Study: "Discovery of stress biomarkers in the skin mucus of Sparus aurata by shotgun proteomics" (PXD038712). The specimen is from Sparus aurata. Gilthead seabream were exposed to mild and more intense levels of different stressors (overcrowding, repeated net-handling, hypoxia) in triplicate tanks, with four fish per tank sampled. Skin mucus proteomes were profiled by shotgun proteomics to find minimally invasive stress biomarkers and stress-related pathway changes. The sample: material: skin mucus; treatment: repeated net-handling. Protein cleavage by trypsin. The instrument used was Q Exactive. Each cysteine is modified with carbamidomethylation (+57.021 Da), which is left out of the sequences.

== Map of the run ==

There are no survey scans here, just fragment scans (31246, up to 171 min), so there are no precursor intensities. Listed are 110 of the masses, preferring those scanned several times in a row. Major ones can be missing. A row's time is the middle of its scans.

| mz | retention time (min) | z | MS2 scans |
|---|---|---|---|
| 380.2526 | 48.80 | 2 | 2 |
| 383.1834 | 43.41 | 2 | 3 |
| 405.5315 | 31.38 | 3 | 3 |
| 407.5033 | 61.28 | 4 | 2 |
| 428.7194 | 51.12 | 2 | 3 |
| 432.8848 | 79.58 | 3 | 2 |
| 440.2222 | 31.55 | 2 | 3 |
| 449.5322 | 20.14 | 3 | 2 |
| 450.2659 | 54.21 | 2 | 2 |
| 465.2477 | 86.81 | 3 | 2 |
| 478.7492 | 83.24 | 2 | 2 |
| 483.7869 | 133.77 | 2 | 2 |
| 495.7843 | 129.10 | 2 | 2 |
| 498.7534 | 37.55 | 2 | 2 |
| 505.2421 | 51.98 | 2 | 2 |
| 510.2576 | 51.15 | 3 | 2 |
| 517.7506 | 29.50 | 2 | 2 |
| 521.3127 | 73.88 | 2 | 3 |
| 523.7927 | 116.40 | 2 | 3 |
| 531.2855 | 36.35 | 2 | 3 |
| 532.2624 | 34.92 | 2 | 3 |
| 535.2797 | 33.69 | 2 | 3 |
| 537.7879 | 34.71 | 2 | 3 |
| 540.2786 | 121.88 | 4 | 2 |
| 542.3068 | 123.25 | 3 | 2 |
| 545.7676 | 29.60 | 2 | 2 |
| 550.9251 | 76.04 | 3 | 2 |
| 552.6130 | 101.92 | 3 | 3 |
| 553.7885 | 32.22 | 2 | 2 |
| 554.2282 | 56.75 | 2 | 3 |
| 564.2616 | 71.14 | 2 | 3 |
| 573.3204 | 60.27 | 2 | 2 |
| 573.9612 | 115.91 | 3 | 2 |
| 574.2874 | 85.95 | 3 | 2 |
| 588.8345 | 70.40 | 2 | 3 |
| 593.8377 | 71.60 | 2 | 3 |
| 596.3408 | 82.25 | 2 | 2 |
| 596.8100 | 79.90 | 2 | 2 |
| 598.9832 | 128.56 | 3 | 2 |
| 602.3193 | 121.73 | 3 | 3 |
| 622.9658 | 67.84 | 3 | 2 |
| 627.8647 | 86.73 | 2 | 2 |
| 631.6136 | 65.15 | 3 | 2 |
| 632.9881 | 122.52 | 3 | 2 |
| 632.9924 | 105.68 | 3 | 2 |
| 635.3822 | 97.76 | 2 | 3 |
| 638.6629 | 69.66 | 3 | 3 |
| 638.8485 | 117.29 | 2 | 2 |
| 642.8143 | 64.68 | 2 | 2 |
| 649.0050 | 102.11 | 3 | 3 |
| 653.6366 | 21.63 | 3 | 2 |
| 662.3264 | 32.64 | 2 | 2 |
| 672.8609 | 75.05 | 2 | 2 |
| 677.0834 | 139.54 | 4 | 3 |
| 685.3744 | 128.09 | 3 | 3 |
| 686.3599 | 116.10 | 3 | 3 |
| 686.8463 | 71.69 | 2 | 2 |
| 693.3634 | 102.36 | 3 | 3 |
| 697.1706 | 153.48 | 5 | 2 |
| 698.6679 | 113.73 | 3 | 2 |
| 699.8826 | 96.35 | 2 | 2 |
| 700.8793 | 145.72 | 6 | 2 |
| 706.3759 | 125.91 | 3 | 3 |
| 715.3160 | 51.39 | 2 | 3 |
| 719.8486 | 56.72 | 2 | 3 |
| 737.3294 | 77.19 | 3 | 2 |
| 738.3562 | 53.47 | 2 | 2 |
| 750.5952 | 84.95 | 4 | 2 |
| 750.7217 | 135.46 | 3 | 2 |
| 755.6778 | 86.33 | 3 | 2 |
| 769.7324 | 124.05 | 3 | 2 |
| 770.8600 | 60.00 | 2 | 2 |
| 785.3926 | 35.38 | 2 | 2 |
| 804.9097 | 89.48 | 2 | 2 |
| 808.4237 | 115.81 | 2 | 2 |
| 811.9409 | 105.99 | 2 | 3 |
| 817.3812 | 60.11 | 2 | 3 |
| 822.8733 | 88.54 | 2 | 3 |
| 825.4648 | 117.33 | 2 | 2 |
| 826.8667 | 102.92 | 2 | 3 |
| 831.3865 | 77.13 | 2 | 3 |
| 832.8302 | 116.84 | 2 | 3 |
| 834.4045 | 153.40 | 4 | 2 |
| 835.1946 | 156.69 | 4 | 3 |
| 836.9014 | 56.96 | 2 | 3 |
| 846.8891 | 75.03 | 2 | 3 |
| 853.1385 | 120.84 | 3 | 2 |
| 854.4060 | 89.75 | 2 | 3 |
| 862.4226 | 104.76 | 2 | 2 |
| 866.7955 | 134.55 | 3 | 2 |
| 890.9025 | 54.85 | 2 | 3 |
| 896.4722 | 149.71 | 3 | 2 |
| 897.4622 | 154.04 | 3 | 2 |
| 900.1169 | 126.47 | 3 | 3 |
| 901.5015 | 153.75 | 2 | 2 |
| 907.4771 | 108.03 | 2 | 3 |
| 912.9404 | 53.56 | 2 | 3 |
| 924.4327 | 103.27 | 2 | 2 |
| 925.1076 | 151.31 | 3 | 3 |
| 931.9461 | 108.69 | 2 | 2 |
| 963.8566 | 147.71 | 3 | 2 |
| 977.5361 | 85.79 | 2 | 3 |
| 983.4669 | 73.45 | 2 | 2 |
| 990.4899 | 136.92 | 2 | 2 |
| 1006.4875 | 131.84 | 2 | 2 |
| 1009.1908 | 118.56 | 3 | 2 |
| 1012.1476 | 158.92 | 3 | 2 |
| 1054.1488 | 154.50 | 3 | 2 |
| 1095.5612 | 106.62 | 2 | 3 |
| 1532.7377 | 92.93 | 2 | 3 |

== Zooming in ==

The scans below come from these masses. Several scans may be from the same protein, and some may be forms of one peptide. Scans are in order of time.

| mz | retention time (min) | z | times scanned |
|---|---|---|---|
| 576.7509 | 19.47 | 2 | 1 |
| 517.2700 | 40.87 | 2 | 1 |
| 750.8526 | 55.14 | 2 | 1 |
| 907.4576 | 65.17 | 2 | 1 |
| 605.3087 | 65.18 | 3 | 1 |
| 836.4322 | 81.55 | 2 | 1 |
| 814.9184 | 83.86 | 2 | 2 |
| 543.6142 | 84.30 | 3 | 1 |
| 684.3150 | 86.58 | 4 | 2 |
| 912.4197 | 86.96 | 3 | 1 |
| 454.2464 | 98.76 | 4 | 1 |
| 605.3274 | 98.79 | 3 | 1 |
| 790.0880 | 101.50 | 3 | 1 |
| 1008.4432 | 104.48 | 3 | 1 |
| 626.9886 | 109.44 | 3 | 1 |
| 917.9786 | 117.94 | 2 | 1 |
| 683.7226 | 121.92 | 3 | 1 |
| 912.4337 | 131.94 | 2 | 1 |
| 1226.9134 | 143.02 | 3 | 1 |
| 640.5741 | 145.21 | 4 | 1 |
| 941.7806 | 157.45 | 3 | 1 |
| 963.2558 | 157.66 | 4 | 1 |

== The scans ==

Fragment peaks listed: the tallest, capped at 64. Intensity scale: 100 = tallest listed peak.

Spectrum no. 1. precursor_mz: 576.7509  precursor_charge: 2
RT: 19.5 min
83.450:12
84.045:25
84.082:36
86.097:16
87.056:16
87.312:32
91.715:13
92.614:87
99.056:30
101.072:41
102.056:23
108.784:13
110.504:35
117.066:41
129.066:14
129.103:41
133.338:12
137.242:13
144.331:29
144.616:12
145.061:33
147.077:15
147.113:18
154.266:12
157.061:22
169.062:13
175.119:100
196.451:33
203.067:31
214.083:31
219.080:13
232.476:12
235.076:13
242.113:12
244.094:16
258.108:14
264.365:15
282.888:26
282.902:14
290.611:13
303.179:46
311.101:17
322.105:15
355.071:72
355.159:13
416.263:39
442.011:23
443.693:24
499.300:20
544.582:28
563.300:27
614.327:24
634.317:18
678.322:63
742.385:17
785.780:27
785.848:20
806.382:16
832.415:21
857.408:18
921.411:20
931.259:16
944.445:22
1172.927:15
Candidate peptides:
1) GSSDQDM[+15.9949]LQR, 0.99
From: non-specific serine/threonine protein kinase (si:dkey-240h12.4, A0A671U8L6)
Peak labels:
84.045 Q-NH3 immonium
86.097 L/I immonium
101.072 Q immonium
117.066 a2
145.061 b2
175.119 y1
214.083 b3-H2O
303.179 y2
416.263 y3
499.300 y4-CH4SO
563.300 y4
614.327 y5-CH4SO
678.322 y5
742.385 y6-CH4SO
806.382 y6
857.408 y7-CH4SO
921.411 y7
944.445 y8-CH4SO

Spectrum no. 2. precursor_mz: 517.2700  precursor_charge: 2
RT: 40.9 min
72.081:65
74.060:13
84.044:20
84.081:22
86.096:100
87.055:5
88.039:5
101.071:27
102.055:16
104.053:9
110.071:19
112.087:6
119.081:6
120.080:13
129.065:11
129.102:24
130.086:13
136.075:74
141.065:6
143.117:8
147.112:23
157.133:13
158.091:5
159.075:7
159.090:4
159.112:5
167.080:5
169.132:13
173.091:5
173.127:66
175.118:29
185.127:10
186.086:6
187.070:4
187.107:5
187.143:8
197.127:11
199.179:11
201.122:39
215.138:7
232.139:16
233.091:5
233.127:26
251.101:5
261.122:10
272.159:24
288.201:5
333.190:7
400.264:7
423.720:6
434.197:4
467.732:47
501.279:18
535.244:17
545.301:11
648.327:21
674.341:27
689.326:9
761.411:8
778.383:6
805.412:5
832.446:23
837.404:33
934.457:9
Candidate peptides:
1) VPYEEQLR, 0.99
From: tRNA (uracil(54)-C(5))-methyltransferase (TRMT2A, A0A671YJT8)
Peak labels:
72.081 V immonium
84.044 E-H2O immonium
86.096 L/I immonium
101.071 Q immonium
102.055 E immonium
112.087 R-NH3 immonium
136.075 Y immonium
158.091 y1-NH3
169.132 a2
175.118 y1
197.127 b2
288.201 y2
467.732 y7 2+
545.301 y4
674.341 y5
837.404 y6
934.457 y7

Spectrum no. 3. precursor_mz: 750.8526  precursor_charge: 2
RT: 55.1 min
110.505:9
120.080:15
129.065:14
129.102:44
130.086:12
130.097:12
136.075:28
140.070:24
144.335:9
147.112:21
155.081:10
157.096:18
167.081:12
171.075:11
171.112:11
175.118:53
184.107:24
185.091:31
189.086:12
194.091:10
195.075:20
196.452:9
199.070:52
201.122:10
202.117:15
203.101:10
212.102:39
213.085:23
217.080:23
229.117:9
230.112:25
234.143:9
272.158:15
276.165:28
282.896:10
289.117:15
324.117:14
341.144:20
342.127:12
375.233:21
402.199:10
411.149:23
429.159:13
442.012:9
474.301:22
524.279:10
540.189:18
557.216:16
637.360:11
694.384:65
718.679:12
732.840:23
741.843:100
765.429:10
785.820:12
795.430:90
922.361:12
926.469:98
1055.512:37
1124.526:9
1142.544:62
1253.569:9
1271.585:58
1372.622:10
Candidate peptides:
1) QTESEMTGYVVTR, 0.99
From: mitogen-activated protein kinase (zgc:171775, A0A671U8S3)
Peak labels:
136.075 Y immonium
175.118 y1
189.086 int. ES-CO
199.070 int. ES-H2O
201.122 int. VT
202.117 a2
212.102 b2-H2O
213.085 b2-NH3
217.080 int. ES
230.112 b2
276.165 y2
341.144 b3-H2O
342.127 b3-NH3
375.233 y3
429.159 b4-NH3
474.301 y4
557.216 b5-H2O
637.360 y5
694.384 y6
741.843 parent-H2O 2+
795.430 y7
926.469 y8
1055.512 y9
1124.526 y10-H2O
1142.544 y10
1253.569 y11-H2O
1271.585 y11
1372.622 y12

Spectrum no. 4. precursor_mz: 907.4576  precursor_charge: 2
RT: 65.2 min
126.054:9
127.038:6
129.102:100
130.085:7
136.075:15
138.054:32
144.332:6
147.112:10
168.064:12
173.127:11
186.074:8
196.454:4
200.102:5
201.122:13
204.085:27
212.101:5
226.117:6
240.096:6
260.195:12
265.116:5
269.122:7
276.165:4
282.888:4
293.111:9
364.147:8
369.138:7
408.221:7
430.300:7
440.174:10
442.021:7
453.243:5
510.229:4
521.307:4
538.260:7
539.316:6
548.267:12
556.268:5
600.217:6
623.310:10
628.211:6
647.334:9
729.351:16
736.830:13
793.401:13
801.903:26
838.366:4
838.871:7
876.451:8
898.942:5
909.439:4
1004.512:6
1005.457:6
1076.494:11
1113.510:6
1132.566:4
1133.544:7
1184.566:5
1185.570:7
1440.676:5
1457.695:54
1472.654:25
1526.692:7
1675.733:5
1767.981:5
Candidate peptides:
1) DLKPGNLAVNENCELK, 0.90
From: mitogen-activated protein kinase (zgc:171775, A0A671U8S3)
Peak labels:
129.102 y1-H2O
130.085 y1-NH3
147.112 y1
201.122 a2
260.195 y2
269.122 int. PGN
453.243 int. PGNLA
729.351 y13 2+
793.401 y14 2+
898.942 parent-NH3 2+
1005.457 y8
1076.494 y9
1440.676 y13-NH3
1457.695 y13

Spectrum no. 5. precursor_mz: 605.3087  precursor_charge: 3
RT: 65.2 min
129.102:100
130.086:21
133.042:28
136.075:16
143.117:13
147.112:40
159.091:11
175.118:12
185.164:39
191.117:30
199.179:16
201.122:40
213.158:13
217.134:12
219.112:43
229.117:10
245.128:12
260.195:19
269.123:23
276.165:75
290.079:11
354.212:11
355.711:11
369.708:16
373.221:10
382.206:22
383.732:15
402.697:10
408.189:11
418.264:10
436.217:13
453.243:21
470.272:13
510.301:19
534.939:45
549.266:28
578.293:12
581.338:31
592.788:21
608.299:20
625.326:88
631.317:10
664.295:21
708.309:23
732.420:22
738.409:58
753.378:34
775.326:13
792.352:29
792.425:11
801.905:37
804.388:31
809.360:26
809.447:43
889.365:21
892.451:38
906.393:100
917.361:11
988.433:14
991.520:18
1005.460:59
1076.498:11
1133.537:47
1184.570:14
The same neutral mass as scan 4, at another charge and at about the same time. Shared peaks include that scan's y1, y2, y8 and y9.
Candidate peptides:
1) DLKPGNLAVNENCELK, 0.99
From: mitogen-activated protein kinase (zgc:171775, A0A671U8S3)
Peak labels:
129.102 y1-H2O
130.086 y1-NH3
133.042 C(cam) immonium
147.112 y1
201.122 a2
229.117 b2
260.195 y2
269.123 int. PGN
369.708 b7 2+
382.206 int. PGNL
453.243 int. PGNLA
549.266 y4
608.299 b6-NH3
625.326 b6
738.409 b7
775.326 y6-NH3
792.352 y6
792.425 b8-NH3
809.447 b8
889.365 y7-NH3
906.393 y7
988.433 y8-NH3
1005.460 y8
1076.498 y9

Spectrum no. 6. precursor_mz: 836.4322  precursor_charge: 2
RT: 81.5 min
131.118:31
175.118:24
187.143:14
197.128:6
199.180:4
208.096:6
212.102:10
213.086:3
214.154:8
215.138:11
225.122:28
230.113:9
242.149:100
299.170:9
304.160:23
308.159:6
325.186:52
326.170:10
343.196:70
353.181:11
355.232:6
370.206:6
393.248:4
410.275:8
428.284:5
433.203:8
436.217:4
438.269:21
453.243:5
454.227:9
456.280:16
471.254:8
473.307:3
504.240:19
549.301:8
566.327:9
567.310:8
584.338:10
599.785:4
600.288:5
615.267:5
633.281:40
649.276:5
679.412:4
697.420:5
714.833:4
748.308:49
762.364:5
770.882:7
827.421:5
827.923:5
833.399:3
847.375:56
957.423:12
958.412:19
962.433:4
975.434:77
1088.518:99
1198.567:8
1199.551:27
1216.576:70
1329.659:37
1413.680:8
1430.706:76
Candidate peptides:
1) IQTLQLQVDEAEER, 0.99
From: Tropomyosin 4b (tpm4b, A0A671YX44)
Peak labels:
175.118 y1
187.143 int. TL-CO
197.128 int. TL-H2O
212.102 int. QT-H2O
214.154 a2
215.138 int. TL
225.122 b2-NH3
230.113 int. QT
242.149 b2
304.160 y2
325.186 b3-H2O
326.170 b3-NH3
343.196 b3
355.232 int. LQL
370.206 int. QLQ
428.284 a4
433.203 y3
438.269 b4-H2O
456.280 b4
471.254 int. QTLQ
504.240 y4
566.327 b5-H2O
567.310 b5-NH3
584.338 b5
599.785 y10-H2O 2+
600.288 y10-H2O 2+ 13C
615.267 y5-H2O
633.281 y5
679.412 b6-H2O
697.420 b6
748.308 y6
770.882 y13-H2O 2+
827.421 parent-H2O 2+
827.923 parent-H2O 2+ 13C
847.375 y7
957.423 y8-H2O
958.412 y8-NH3
975.434 y8
1088.518 y9
1198.567 y10-H2O
1199.551 y10-NH3
1216.576 y10
1329.659 y11
1413.680 y12-NH3
1430.706 y12

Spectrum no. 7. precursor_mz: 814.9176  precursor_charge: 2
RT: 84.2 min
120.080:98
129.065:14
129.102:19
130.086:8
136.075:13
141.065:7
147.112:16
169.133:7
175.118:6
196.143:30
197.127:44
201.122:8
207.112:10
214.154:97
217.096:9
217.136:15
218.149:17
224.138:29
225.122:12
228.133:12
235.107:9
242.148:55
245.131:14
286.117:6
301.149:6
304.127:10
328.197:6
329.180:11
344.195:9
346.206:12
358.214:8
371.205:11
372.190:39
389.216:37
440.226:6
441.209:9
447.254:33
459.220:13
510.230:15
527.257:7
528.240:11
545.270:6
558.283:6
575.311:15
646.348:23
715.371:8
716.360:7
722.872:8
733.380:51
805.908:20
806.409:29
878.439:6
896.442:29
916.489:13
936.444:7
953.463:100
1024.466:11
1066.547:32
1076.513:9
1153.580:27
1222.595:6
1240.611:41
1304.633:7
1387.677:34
Candidate peptides:
1) QLFSSLGYSAQTQAK, 0.99
From: Serpin peptidase inhibitor, clade A (alpha-1 antiproteinase, antitrypsin), member 1 (SERPINA4, A0A671VHN9)
Peak labels:
120.080 F immonium
129.102 y1-H2O
130.086 y1-NH3
136.075 Y immonium
147.112 y1
201.122 y2-NH3
207.112 int. FS-CO
214.154 a2
217.096 int. FS-H2O
218.149 y2
224.138 b2-H2O
225.122 b2-NH3
235.107 int. FS
242.148 b2
301.149 int. AQT
328.197 y3-H2O
329.180 y3-NH3
346.206 y3
371.205 b3-H2O
372.190 b3-NH3
389.216 b3
447.254 y4
459.220 b4-NH3
545.270 b5-H2O
558.283 y5-NH3
575.311 y5
646.348 y6
715.371 b7-H2O
716.360 b7-NH3
733.380 b7
805.908 parent-H2O 2+
806.409 parent-H2O 2+ 13C
878.439 b8-H2O
896.442 b8
936.444 y9-NH3
953.463 y9
1066.547 y10
1153.580 y11
1222.595 y12-H2O
1240.611 y12
1387.677 y13

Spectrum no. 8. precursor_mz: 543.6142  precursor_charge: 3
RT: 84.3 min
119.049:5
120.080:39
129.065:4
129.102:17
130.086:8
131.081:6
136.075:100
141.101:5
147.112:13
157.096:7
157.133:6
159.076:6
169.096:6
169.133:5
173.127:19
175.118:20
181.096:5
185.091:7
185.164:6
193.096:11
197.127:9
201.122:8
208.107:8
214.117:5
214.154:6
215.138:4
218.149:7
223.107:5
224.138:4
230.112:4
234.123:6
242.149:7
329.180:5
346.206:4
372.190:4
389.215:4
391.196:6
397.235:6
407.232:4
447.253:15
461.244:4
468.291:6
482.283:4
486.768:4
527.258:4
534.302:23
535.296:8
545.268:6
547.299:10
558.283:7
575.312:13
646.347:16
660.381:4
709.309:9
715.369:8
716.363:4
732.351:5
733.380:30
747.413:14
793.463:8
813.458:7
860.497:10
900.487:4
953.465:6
The same neutral mass as scan 7, in a different charge state and at about the same time. Recurring here: scan 7's b7, y1, y2, y3, y4, y5, y6 and y9.
Candidate peptides:
1) QLFSSLGYSAQTQAK, 0.99
From: Serpin peptidase inhibitor, clade A (alpha-1 antiproteinase, antitrypsin), member 1 (SERPINA4, A0A671VHN9)
Peak labels:
120.080 F immonium
129.102 y1-H2O
130.086 y1-NH3
131.081 int. SA-CO
136.075 Y immonium
147.112 y1
159.076 int. SA
201.122 y2-NH3
214.154 a2
218.149 y2
224.138 b2-H2O
230.112 int. QT
242.149 b2
329.180 y3-NH3
346.206 y3
372.190 b3-NH3
389.215 b3
447.253 y4
545.268 b5-H2O
558.283 y5-NH3
575.312 y5
646.347 y6
715.369 b7-H2O
716.363 b7-NH3
733.380 b7
953.465 y9

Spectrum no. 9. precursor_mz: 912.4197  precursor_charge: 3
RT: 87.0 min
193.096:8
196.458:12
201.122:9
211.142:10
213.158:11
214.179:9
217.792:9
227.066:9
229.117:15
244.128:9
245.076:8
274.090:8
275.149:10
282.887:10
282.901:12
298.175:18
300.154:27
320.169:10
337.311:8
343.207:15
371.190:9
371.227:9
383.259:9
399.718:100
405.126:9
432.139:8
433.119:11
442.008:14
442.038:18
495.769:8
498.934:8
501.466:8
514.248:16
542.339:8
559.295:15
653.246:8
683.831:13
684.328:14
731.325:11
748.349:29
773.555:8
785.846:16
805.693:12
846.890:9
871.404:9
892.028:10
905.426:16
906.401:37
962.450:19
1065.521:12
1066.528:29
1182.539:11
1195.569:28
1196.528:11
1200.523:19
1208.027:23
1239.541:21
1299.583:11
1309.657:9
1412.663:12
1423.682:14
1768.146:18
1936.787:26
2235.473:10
Candidate peptides:
1) RYPPYFGGEGDENQGGPDQGNRPAR picked at isotope +1, 0.60
From: Y box binding protein 1 (YBX1, A0A671TKV3), if the peptide is right
Peak labels:
320.169 b2
343.207 y3
399.718 y7 2+
683.831 y13 2+
684.328 y13 2+ 13C
748.349 y14 2+
805.693 y23 3+
906.401 parent-NH3 3+
1196.528 b22 2+
1208.027 y23 2+
1239.541 b11
1936.787 b18

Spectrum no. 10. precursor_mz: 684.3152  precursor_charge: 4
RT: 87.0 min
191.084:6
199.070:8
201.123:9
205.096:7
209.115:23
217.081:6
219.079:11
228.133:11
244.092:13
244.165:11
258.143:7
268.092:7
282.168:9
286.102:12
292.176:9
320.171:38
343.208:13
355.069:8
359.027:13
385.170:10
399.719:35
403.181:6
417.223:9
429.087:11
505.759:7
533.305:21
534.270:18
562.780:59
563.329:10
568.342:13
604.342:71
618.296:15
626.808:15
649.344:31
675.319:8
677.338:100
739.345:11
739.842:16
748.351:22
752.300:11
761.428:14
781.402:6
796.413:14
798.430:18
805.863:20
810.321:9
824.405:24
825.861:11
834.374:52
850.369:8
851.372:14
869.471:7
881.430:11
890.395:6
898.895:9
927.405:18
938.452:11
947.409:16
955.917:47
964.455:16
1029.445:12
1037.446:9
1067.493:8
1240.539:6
Candidate peptides:
1) RYPPYFGGEGDENQGGPDQGNRPAR, 0.99
From: Y box binding protein 1 (YBX1, A0A671TKV3)
Peak labels:
205.096 int. FG
209.115 b3 2+
244.092 int. EN
292.176 a2
320.171 b2
343.208 y3
399.719 y7 2+
417.223 b3
505.759 y9 2+
534.270 y10 2+
562.780 y11 2+
618.296 y12-NH3 2+
626.808 y12 2+
649.344 a5
675.319 y13-NH3 2+
677.338 b5
739.345 y14-H2O 2+
739.842 y14-NH3 2+
748.351 y14 2+
781.402 y7-NH3
796.413 a6
798.430 y7
805.863 y15 2+
824.405 b6
881.430 b7
898.895 y17 2+
927.405 y18 2+
938.452 b8
947.409 y19-NH3 2+
955.917 y19 2+
1029.445 y20 2+
1067.493 b9

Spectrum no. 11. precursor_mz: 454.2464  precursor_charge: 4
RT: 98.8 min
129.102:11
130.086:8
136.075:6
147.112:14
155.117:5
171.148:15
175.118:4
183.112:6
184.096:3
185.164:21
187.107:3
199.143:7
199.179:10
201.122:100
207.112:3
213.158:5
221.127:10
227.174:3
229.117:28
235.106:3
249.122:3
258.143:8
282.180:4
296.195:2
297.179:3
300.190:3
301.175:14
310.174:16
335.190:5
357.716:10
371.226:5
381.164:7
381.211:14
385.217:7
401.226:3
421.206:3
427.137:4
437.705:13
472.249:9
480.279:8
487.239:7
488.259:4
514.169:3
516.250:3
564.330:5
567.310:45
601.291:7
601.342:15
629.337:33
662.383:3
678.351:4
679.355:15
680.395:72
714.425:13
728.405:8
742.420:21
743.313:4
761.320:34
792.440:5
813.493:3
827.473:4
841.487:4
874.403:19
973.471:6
Candidate peptides:
1) LDRPFLVVICEHSTK, 0.99
From: Serpin peptidase inhibitor, clade A (alpha-1 antiproteinase, antitrypsin), member 1 (SERPINA4, A0A671VHN9)
Peak labels:
129.102 y1-H2O
130.086 y1-NH3
147.112 y1
171.148 int. VV-CO
185.164 int. LV-CO
199.143 int. VV
201.122 a2
213.158 int. LV
229.117 b2
335.190 y3
381.164 y6 2+
385.217 b3
401.226 int. RPF
427.137 int. CEH
437.705 y7 2+
472.249 y4
487.239 y8 2+
514.169 int. CEHS
516.250 int. DRPF
601.291 y5
601.342 a5
629.337 b5
714.425 a6
742.420 b6
743.313 y6-H2O
761.320 y6
813.493 a7
841.487 b7
874.403 y7
973.471 y8

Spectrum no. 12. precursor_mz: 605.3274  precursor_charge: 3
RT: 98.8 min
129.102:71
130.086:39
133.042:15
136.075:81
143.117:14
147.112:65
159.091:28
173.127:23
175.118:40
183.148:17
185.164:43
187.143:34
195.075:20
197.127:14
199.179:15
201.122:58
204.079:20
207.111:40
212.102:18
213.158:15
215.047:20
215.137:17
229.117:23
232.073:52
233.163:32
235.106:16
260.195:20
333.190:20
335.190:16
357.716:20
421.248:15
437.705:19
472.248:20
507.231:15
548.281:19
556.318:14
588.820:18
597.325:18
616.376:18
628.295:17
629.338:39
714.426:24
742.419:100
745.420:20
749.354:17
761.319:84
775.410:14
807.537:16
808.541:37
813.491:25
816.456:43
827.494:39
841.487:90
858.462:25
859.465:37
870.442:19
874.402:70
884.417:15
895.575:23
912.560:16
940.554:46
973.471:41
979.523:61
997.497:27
Same neutral mass as scan 11, in a different charge state and at about the same time. Recurring here: scan 11's b7, y1, y3, y4, y6, y7, y7 2+ and y8.
Candidate peptides:
1) LDRPFLVVICEHSTK, 0.99
From: Serpin peptidase inhibitor, clade A (alpha-1 antiproteinase, antitrypsin), member 1 (SERPINA4, A0A671VHN9)
Peak labels:
129.102 y1-H2O
130.086 y1-NH3
133.042 C(cam) immonium
147.112 y1
201.122 a2
229.117 b2
335.190 y3
421.248 b7 2+
437.705 y7 2+
472.248 y4
629.338 b5
714.426 a6
742.419 b6
761.319 y6
813.491 a7
841.487 b7
874.402 y7
912.560 a8
940.554 b8
973.471 y8

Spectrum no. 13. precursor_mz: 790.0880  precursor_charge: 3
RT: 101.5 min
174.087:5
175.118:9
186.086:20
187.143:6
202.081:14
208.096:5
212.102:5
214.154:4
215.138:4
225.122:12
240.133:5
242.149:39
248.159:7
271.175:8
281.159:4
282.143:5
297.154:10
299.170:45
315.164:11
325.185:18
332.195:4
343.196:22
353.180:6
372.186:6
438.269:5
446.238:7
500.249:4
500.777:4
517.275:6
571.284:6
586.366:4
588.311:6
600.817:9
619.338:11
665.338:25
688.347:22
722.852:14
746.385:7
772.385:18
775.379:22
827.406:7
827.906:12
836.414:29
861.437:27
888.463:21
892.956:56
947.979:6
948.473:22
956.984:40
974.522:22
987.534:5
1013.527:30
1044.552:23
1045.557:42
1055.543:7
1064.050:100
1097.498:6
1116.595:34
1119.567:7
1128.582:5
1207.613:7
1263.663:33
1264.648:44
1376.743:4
Against scan 6, the neutral mass is about 696.39 Da heavier. Shared peaks include that scan's b2, b3 and y1.
Candidate peptides:
1) IQTLQLQVDEAEERELAVQR, 0.99
From: Tropomyosin 4b (tpm4b, A0A671YX44)
Peak labels:
175.118 y1
187.143 int. TL-CO
214.154 a2
215.138 int. TL
225.122 b2-NH3
242.149 b2
299.170 int. AVQ
325.185 b3-H2O
343.196 b3
438.269 b4-H2O
500.777 y8 2+
586.366 y5
600.817 y10 2+
665.338 y11 2+
722.852 y12 2+
772.385 y13 2+
827.406 y14-H2O 2+
827.906 y14-NH3 2+
836.414 y14 2+
892.956 y15 2+
947.979 y16-H2O 2+
956.984 y16 2+
1013.527 y17 2+
1055.543 y18-NH3 2+
1064.050 y18 2+
1119.567 y19-NH3 2+

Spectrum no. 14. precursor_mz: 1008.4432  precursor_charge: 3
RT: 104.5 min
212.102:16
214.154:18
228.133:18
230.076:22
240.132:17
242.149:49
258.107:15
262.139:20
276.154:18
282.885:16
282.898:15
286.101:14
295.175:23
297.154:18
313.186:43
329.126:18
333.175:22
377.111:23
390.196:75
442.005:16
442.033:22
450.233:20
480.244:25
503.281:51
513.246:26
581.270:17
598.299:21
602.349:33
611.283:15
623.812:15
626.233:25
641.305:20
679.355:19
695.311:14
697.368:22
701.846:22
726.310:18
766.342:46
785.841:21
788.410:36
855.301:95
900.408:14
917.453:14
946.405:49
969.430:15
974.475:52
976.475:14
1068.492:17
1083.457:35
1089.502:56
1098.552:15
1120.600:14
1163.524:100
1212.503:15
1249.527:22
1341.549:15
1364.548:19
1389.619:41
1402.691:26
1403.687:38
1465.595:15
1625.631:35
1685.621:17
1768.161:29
Candidate peptides:
1) QLAPGMVQQMQSVCTDCN[+0.9840]GEGEVINEK, 0.99
From: DnaJ homolog subfamily A member 2 (DNAJA2, A0A671VM37)
Peak labels:
214.154 a2
242.149 b2
276.154 y2
295.175 b3-H2O
313.186 b3
377.111 int. CTD
390.196 y3
450.233 b5-NH3
503.281 y4
513.246 int. PGMVQ
581.270 b6-NH3
598.299 b6
602.349 y5
641.305 int. PGMVQQ
679.355 b7-H2O
697.368 b7
788.410 y7
917.453 y8
974.475 y9
1089.502 y10
1249.527 y11
1364.548 y12
1465.595 y13
1625.631 y14

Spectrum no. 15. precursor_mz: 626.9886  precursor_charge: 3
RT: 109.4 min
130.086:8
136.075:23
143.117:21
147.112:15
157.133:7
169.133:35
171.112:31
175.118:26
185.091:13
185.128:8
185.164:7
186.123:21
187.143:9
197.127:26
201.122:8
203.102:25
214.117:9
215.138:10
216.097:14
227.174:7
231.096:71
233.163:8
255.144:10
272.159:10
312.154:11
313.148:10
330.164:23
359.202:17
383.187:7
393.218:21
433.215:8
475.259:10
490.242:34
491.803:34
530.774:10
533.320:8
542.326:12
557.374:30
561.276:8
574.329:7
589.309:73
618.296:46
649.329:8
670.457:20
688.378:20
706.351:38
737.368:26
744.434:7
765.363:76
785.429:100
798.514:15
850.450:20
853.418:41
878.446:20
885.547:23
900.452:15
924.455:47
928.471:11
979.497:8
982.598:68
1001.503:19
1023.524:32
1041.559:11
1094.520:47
Candidate peptides:
1) RFEQGFITDPVVMSPR, 0.99
From: Inosine-5'-monophosphate dehydrogenase (IMPDH, A0A671VQF1)
Peak labels:
169.133 int. PV-CO
175.118 y1
185.091 int. SP
187.143 int. IT-CO
197.127 int. PV
215.138 int. IT
255.144 y2-NH3
312.154 int. DPV
330.164 int. ITD
359.202 y3
383.187 b6 2+
393.218 y7 2+
433.215 b3
490.242 y4
561.276 b4
589.309 y5
618.296 b5
688.378 y6
737.368 a6
765.363 b6
785.429 y7
850.450 a7
853.418 y15-NH3 2+
878.446 b7
900.452 y8
979.497 b8
1001.503 y9
1094.520 b9

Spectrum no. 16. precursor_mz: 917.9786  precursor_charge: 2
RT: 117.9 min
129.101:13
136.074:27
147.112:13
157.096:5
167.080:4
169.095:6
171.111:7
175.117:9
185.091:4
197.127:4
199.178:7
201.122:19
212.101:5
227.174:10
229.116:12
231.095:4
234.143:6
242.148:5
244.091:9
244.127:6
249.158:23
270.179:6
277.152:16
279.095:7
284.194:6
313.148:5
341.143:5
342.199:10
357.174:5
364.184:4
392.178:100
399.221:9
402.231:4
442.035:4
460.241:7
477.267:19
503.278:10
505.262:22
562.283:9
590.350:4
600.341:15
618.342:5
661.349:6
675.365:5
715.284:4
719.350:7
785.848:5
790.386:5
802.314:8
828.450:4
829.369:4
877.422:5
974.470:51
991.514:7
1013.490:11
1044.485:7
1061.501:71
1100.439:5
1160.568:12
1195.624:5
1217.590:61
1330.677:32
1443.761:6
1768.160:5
Candidate peptides:
1) LYDILGVSPSASENELK, 0.99
From: DnaJ homolog subfamily A member 2 (DNAJA2, A0A671VM37)
Peak labels:
129.101 y1-H2O
136.074 Y immonium
147.112 y1
157.096 int. GV
167.080 int. SP-H2O
171.111 int. LG
185.091 int. SP
199.178 int. IL-CO
201.122 int. DI-CO
227.174 int. IL
229.116 int. DI
244.091 int. EN
244.127 int. GVS
249.158 a2
270.179 int. LGV
277.152 b2
279.095 int. YD
284.194 int. ILG
342.199 int. DIL
357.174 int. NEL
364.184 a3
392.178 b3
399.221 int. DILG
477.267 a4
503.278 y4
505.262 b4
590.350 a5
618.342 b5
675.365 b6
719.350 y6
790.386 y7
877.422 y8
974.470 y9
1061.501 y10
1160.568 y11
1217.590 y12
1330.677 y13
1443.761 y14

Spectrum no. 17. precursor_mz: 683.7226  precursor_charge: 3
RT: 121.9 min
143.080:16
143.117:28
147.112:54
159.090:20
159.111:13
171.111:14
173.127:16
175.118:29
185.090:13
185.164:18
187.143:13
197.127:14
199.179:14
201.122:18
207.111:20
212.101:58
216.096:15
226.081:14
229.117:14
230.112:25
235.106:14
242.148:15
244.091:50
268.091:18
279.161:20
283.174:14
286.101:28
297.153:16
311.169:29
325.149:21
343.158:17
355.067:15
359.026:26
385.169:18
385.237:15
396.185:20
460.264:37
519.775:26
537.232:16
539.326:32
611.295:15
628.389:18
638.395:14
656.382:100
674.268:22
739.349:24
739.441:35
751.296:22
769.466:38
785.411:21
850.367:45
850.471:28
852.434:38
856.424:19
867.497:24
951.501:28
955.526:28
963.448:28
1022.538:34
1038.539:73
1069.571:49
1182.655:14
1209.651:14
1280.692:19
Candidate peptides:
1) RFGVPVIADGGIQTVGHVVK, 0.99
From: Inosine-5'-monophosphate dehydrogenase (IMPDH, A0A671VQF1)
Peak labels:
147.112 y1
173.127 y3 2+
244.091 int. ADG
279.161 b5 2+
343.158 int. DGGI
385.237 b7 2+
460.264 b4
539.326 y5
628.389 a6
638.395 y6
656.382 b6
739.441 y7
769.466 b7
850.471 y8-NH3
867.497 y8
955.526 b9
1069.571 b11
1182.655 b12
1209.651 y12
1280.692 y13

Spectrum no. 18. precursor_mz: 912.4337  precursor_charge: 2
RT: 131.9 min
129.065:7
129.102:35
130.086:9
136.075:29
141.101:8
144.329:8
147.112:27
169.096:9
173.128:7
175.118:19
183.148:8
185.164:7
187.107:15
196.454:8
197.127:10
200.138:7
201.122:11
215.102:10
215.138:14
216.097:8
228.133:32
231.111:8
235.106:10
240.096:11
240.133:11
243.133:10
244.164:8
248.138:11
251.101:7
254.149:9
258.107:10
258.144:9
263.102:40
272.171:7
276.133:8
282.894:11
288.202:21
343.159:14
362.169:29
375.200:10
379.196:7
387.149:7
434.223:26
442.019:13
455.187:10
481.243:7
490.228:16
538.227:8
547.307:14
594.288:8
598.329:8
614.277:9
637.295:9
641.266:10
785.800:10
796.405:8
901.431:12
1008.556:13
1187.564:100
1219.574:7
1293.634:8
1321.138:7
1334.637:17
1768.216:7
Candidate peptides:
1) FDVQFPENNWISAEK, 0.99
From: DnaJ homolog subfamily A member 2 (DNAJA2, A0A671VM37)
Peak labels:
129.102 y1-H2O
130.086 y1-NH3
147.112 y1
235.106 a2
258.144 y2-H2O
263.102 b2
343.159 int. DVQ
362.169 b3
375.200 int. VQF
434.223 y4
455.187 int. PENN
481.243 y8 2+
490.228 b4
547.307 y5
594.288 y10 2+
637.295 b5
641.266 int. PENNW
1187.564 y10
1334.637 y11

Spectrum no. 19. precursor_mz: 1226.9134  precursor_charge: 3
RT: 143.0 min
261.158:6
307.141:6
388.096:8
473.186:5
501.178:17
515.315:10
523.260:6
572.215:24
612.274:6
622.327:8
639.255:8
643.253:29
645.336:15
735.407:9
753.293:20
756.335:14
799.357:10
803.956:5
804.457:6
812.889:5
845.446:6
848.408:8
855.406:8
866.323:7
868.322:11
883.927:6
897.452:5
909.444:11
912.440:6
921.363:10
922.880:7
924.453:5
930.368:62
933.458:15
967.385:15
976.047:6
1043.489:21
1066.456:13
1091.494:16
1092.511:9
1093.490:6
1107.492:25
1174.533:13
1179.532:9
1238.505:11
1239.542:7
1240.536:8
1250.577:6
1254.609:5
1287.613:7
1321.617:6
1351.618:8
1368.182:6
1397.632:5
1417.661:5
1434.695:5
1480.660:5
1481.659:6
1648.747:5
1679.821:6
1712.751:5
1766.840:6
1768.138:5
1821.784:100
Candidate peptides:
1) VSHQAVLSVDETGTEAAAVTTMEIMPMSM[+15.9949]PEIMR, 0.30
2) VSHQAVLSVDETGTEAAAVTTMEIMPM[+15.9949]SMPEIMR, 0.30
3) VSHQAVLSVDETGTEAAAVTTMEIM[+15.9949]PMSMPEIMR, 0.25
Same sequence; the site is what is uncertain.
From: Serpin peptidase inhibitor, clade A (alpha-1 antiproteinase, antitrypsin), member 1 (SERPINA4, A0A671VHN9)
Peak labels (first sequence):
523.260 b5
622.327 b6
645.336 y5
735.407 b7
812.889 b16 2+
848.408 b17 2+
883.927 b18 2+
924.453 b19-H2O 2+
933.458 b19 2+
1043.489 y9-CH4SO
1107.492 y9
1174.533 y10-CH4SO
1287.613 y11-CH4SO
1351.618 y11
1480.660 y12
1481.659 y12 13C
1648.747 y14-CH4SO
1712.751 y14
1766.840 b18

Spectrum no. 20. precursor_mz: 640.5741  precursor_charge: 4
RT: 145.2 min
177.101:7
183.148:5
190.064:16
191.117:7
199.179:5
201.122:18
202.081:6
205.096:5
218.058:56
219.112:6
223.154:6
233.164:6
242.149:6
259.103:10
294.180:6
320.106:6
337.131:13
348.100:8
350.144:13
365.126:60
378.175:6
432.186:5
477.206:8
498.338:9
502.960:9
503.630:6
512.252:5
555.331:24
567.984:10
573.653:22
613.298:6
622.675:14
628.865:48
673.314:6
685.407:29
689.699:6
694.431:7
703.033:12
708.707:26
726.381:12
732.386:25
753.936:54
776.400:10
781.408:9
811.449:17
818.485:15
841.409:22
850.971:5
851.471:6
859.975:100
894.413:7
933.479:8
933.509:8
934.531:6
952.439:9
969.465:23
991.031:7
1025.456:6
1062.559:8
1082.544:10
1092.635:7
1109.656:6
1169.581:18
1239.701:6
Candidate peptides:
1) CGFAGSNFPDHIFPAMVGRPIIR, 0.99
From: Zgc:101810 (zgc:101810, A0A671VKG1)
Peak labels:
177.101 int. GF-CO
190.064 a2
191.117 int. FA-CO
202.081 int. SN
205.096 int. GF
218.058 b2
219.112 int. FA
259.103 int. GSN
337.131 a3
350.144 int. PDH
365.126 b3
498.338 y4
502.960 y13 3+
555.331 y10 2+
573.653 y15 3+
622.675 y16 3+
628.865 y11 2+
685.407 y12 2+
689.699 y18 3+
694.431 y6-NH3
708.707 y19 3+
732.386 y20 3+
753.936 y13 2+
781.408 y21 3+
811.449 y14 2+
850.971 y15-H2O 2+
851.471 y15-H2O 2+ 13C
859.975 y15 2+
933.509 y16 2+
1062.559 y19 2+
1092.635 y10-NH3
1109.656 y10
1239.701 y11-NH3

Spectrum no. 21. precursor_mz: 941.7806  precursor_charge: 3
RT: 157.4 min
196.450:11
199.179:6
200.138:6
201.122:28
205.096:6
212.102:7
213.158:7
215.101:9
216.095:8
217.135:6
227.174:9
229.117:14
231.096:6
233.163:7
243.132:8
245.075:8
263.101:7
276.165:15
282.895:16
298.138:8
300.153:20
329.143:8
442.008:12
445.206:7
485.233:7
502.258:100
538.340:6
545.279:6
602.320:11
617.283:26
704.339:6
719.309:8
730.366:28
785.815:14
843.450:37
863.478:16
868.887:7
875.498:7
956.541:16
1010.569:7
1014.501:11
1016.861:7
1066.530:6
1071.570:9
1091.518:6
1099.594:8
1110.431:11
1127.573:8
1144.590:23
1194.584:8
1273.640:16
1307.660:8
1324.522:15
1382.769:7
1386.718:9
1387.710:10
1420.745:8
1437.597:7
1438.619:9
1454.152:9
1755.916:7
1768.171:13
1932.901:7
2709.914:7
Candidate peptides:
1) EVFSSMEDNAVDILEGMLLLDPETR, 0.90
From: mitogen-activated protein kinase (zgc:171775, A0A671U8S3)
Peak labels:
199.179 int. IL-CO
201.122 a2
215.101 int. VD
227.174 int. IL
229.117 b2
231.096 int. ET
243.132 int. LE
245.075 int. ED
276.165 y2
300.153 int. LEG
445.206 b4-H2O
485.233 y4-NH3
502.258 y4
617.283 y5
730.366 y6
843.450 y7
956.541 y8
1110.431 b10
1127.573 y10-NH3
1144.590 y10
1273.640 y11
1324.522 b12
1386.718 y12
1387.710 y12 13C
1437.597 b13

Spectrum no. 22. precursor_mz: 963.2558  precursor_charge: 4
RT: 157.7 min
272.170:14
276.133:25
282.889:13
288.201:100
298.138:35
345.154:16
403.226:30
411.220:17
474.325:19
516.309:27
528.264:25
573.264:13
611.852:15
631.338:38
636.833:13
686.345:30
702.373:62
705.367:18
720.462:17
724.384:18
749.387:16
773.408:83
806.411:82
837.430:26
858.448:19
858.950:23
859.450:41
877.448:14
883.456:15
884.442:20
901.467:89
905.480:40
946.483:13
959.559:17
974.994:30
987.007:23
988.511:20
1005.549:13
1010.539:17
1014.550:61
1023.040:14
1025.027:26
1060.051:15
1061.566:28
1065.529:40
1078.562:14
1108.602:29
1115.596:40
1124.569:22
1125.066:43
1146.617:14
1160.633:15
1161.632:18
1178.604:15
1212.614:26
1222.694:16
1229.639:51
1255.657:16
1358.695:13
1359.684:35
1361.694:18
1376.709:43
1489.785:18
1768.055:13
Candidate peptides:
1) FGAPEALFQPHLINVEGAGVAELLFNTIQAADIDLR, 0.99
From: Zgc:101810 (zgc:101810, A0A671VKG1)
Peak labels:
276.133 b3
288.201 y2
298.138 int. APE
403.226 y3
411.220 int. PEAL
516.309 y4
573.264 b6
631.338 y5
686.345 b7
702.373 y6
773.408 y7
883.456 y8-H2O
884.442 y8-NH3
901.467 y8
946.483 b18 2+
974.994 b19 2+
1014.550 y9
1060.051 b21 2+
1115.596 y10
1124.569 b22 2+
1125.066 b22 2+ 13C
1212.614 y11-NH3
1229.639 y11
1358.695 y12-H2O
1359.684 y12-NH3
1376.709 y12
1489.785 y13
Further peaks fit a co-eluting peptide: EVVEAVTIVETPPMMVVGVVGYVNTPR (3+, m/z 962.51): y2 272.170, b5 528.264, y6 749.387, y7 806.411, y8 905.480, y10 1061.566, y11 1160.633

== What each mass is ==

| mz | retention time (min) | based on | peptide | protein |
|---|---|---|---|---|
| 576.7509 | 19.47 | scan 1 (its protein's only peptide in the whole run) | GSSDQDM[+15.9949]LQR | si:dkey-240h12.4 (rests on one peptide) |
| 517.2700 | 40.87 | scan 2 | VPYEEQLR | TRMT2A |
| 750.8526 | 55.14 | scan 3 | QTESEMTGYVVTR | mitogen-activated protein kinase (A0A671U8S3) |
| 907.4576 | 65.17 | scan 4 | DLKPGNLAVNENCELK | mitogen-activated protein kinase (A0A671U8S3) |
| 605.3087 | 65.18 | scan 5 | DLKPGNLAVNENCELK | mitogen-activated protein kinase (A0A671U8S3) |
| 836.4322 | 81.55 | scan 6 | IQTLQLQVDEAEER | tpm4b |
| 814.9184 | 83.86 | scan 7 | QLFSSLGYSAQTQAK | SERPINA4 |
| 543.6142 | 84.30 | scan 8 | QLFSSLGYSAQTQAK | SERPINA4 |
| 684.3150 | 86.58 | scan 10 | RYPPYFGGEGDENQGGPDQGNRPAR | YBX1 |
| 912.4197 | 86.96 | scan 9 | RYPPYFGGEGDENQGGPDQGNRPAR picked at isotope +1 (uncertain) | YBX1, if the peptide is right |
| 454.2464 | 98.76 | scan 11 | LDRPFLVVICEHSTK | SERPINA4 |
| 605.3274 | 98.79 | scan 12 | LDRPFLVVICEHSTK | SERPINA4 |
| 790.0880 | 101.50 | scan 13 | IQTLQLQVDEAEERELAVQR | tpm4b |
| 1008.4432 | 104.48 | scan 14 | QLAPGMVQQMQSVCTDCN[+0.9840]GEGEVINEK | DNAJA2 |
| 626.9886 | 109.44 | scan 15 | RFEQGFITDPVVMSPR | IMPDH |
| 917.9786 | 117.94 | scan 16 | LYDILGVSPSASENELK | DNAJA2 |
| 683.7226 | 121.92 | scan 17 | RFGVPVIADGGIQTVGHVVK | IMPDH |
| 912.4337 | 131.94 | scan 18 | FDVQFPENNWISAEK | DNAJA2 |
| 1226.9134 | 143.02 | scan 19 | VSHQAVLSVDETGTEAAAVTTMEIMPMSM[+15.9949]PEIMR (site uncertain) | SERPINA4 |
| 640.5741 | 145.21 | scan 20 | CGFAGSNFPDHIFPAMVGRPIIR | Zgc:101810 (A0A671VKG1) |
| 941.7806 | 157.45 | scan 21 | EVFSSMEDNAVDILEGMLLLDPETR | mitogen-activated protein kinase (A0A671U8S3) |
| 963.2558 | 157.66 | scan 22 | FGAPEALFQPHLINVEGAGVAELLFNTIQAADIDLR | Zgc:101810 (A0A671VKG1) |

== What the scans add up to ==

- Scans 3, 4, 5 and 21: 3 peptides of mitogen-activated protein kinase (zgc:171775, A0A671U8S3). These scans cover residues 156-171, 180-192 and 278-302 of its 364 residues.
- Scans 6 and 13: 2 peptides of Tropomyosin 4b (tpm4b, A0A671YX44). These scans cover residues 14-33 of its 248 residues.
- Scans 7, 8, 11, 12 and 19: 3 peptides of Serpin peptidase inhibitor, clade A (alpha-1 antiproteinase, antitrypsin), member 1 (SERPINA4, A0A671VHN9). These scans cover residues 123-137 and 378-426 of its 440 residues.
- Scans 14, 16 and 18: 3 peptides of DnaJ homolog subfamily A member 2 (DNAJA2, A0A671VM37). These scans cover residues 9-25, 191-217 and 351-365 of its 429 residues.
- Scans 15 and 17: 2 peptides of Inosine-5'-monophosphate dehydrogenase (IMPDH, A0A671VQF1). These scans cover residues 207-222 and 454-473 of its 612 residues.
- Scans 20 and 22: 2 peptides of Zgc:101810 (zgc:101810, A0A671VKG1). These scans cover residues 20-42 and 259-294 of its 396 residues.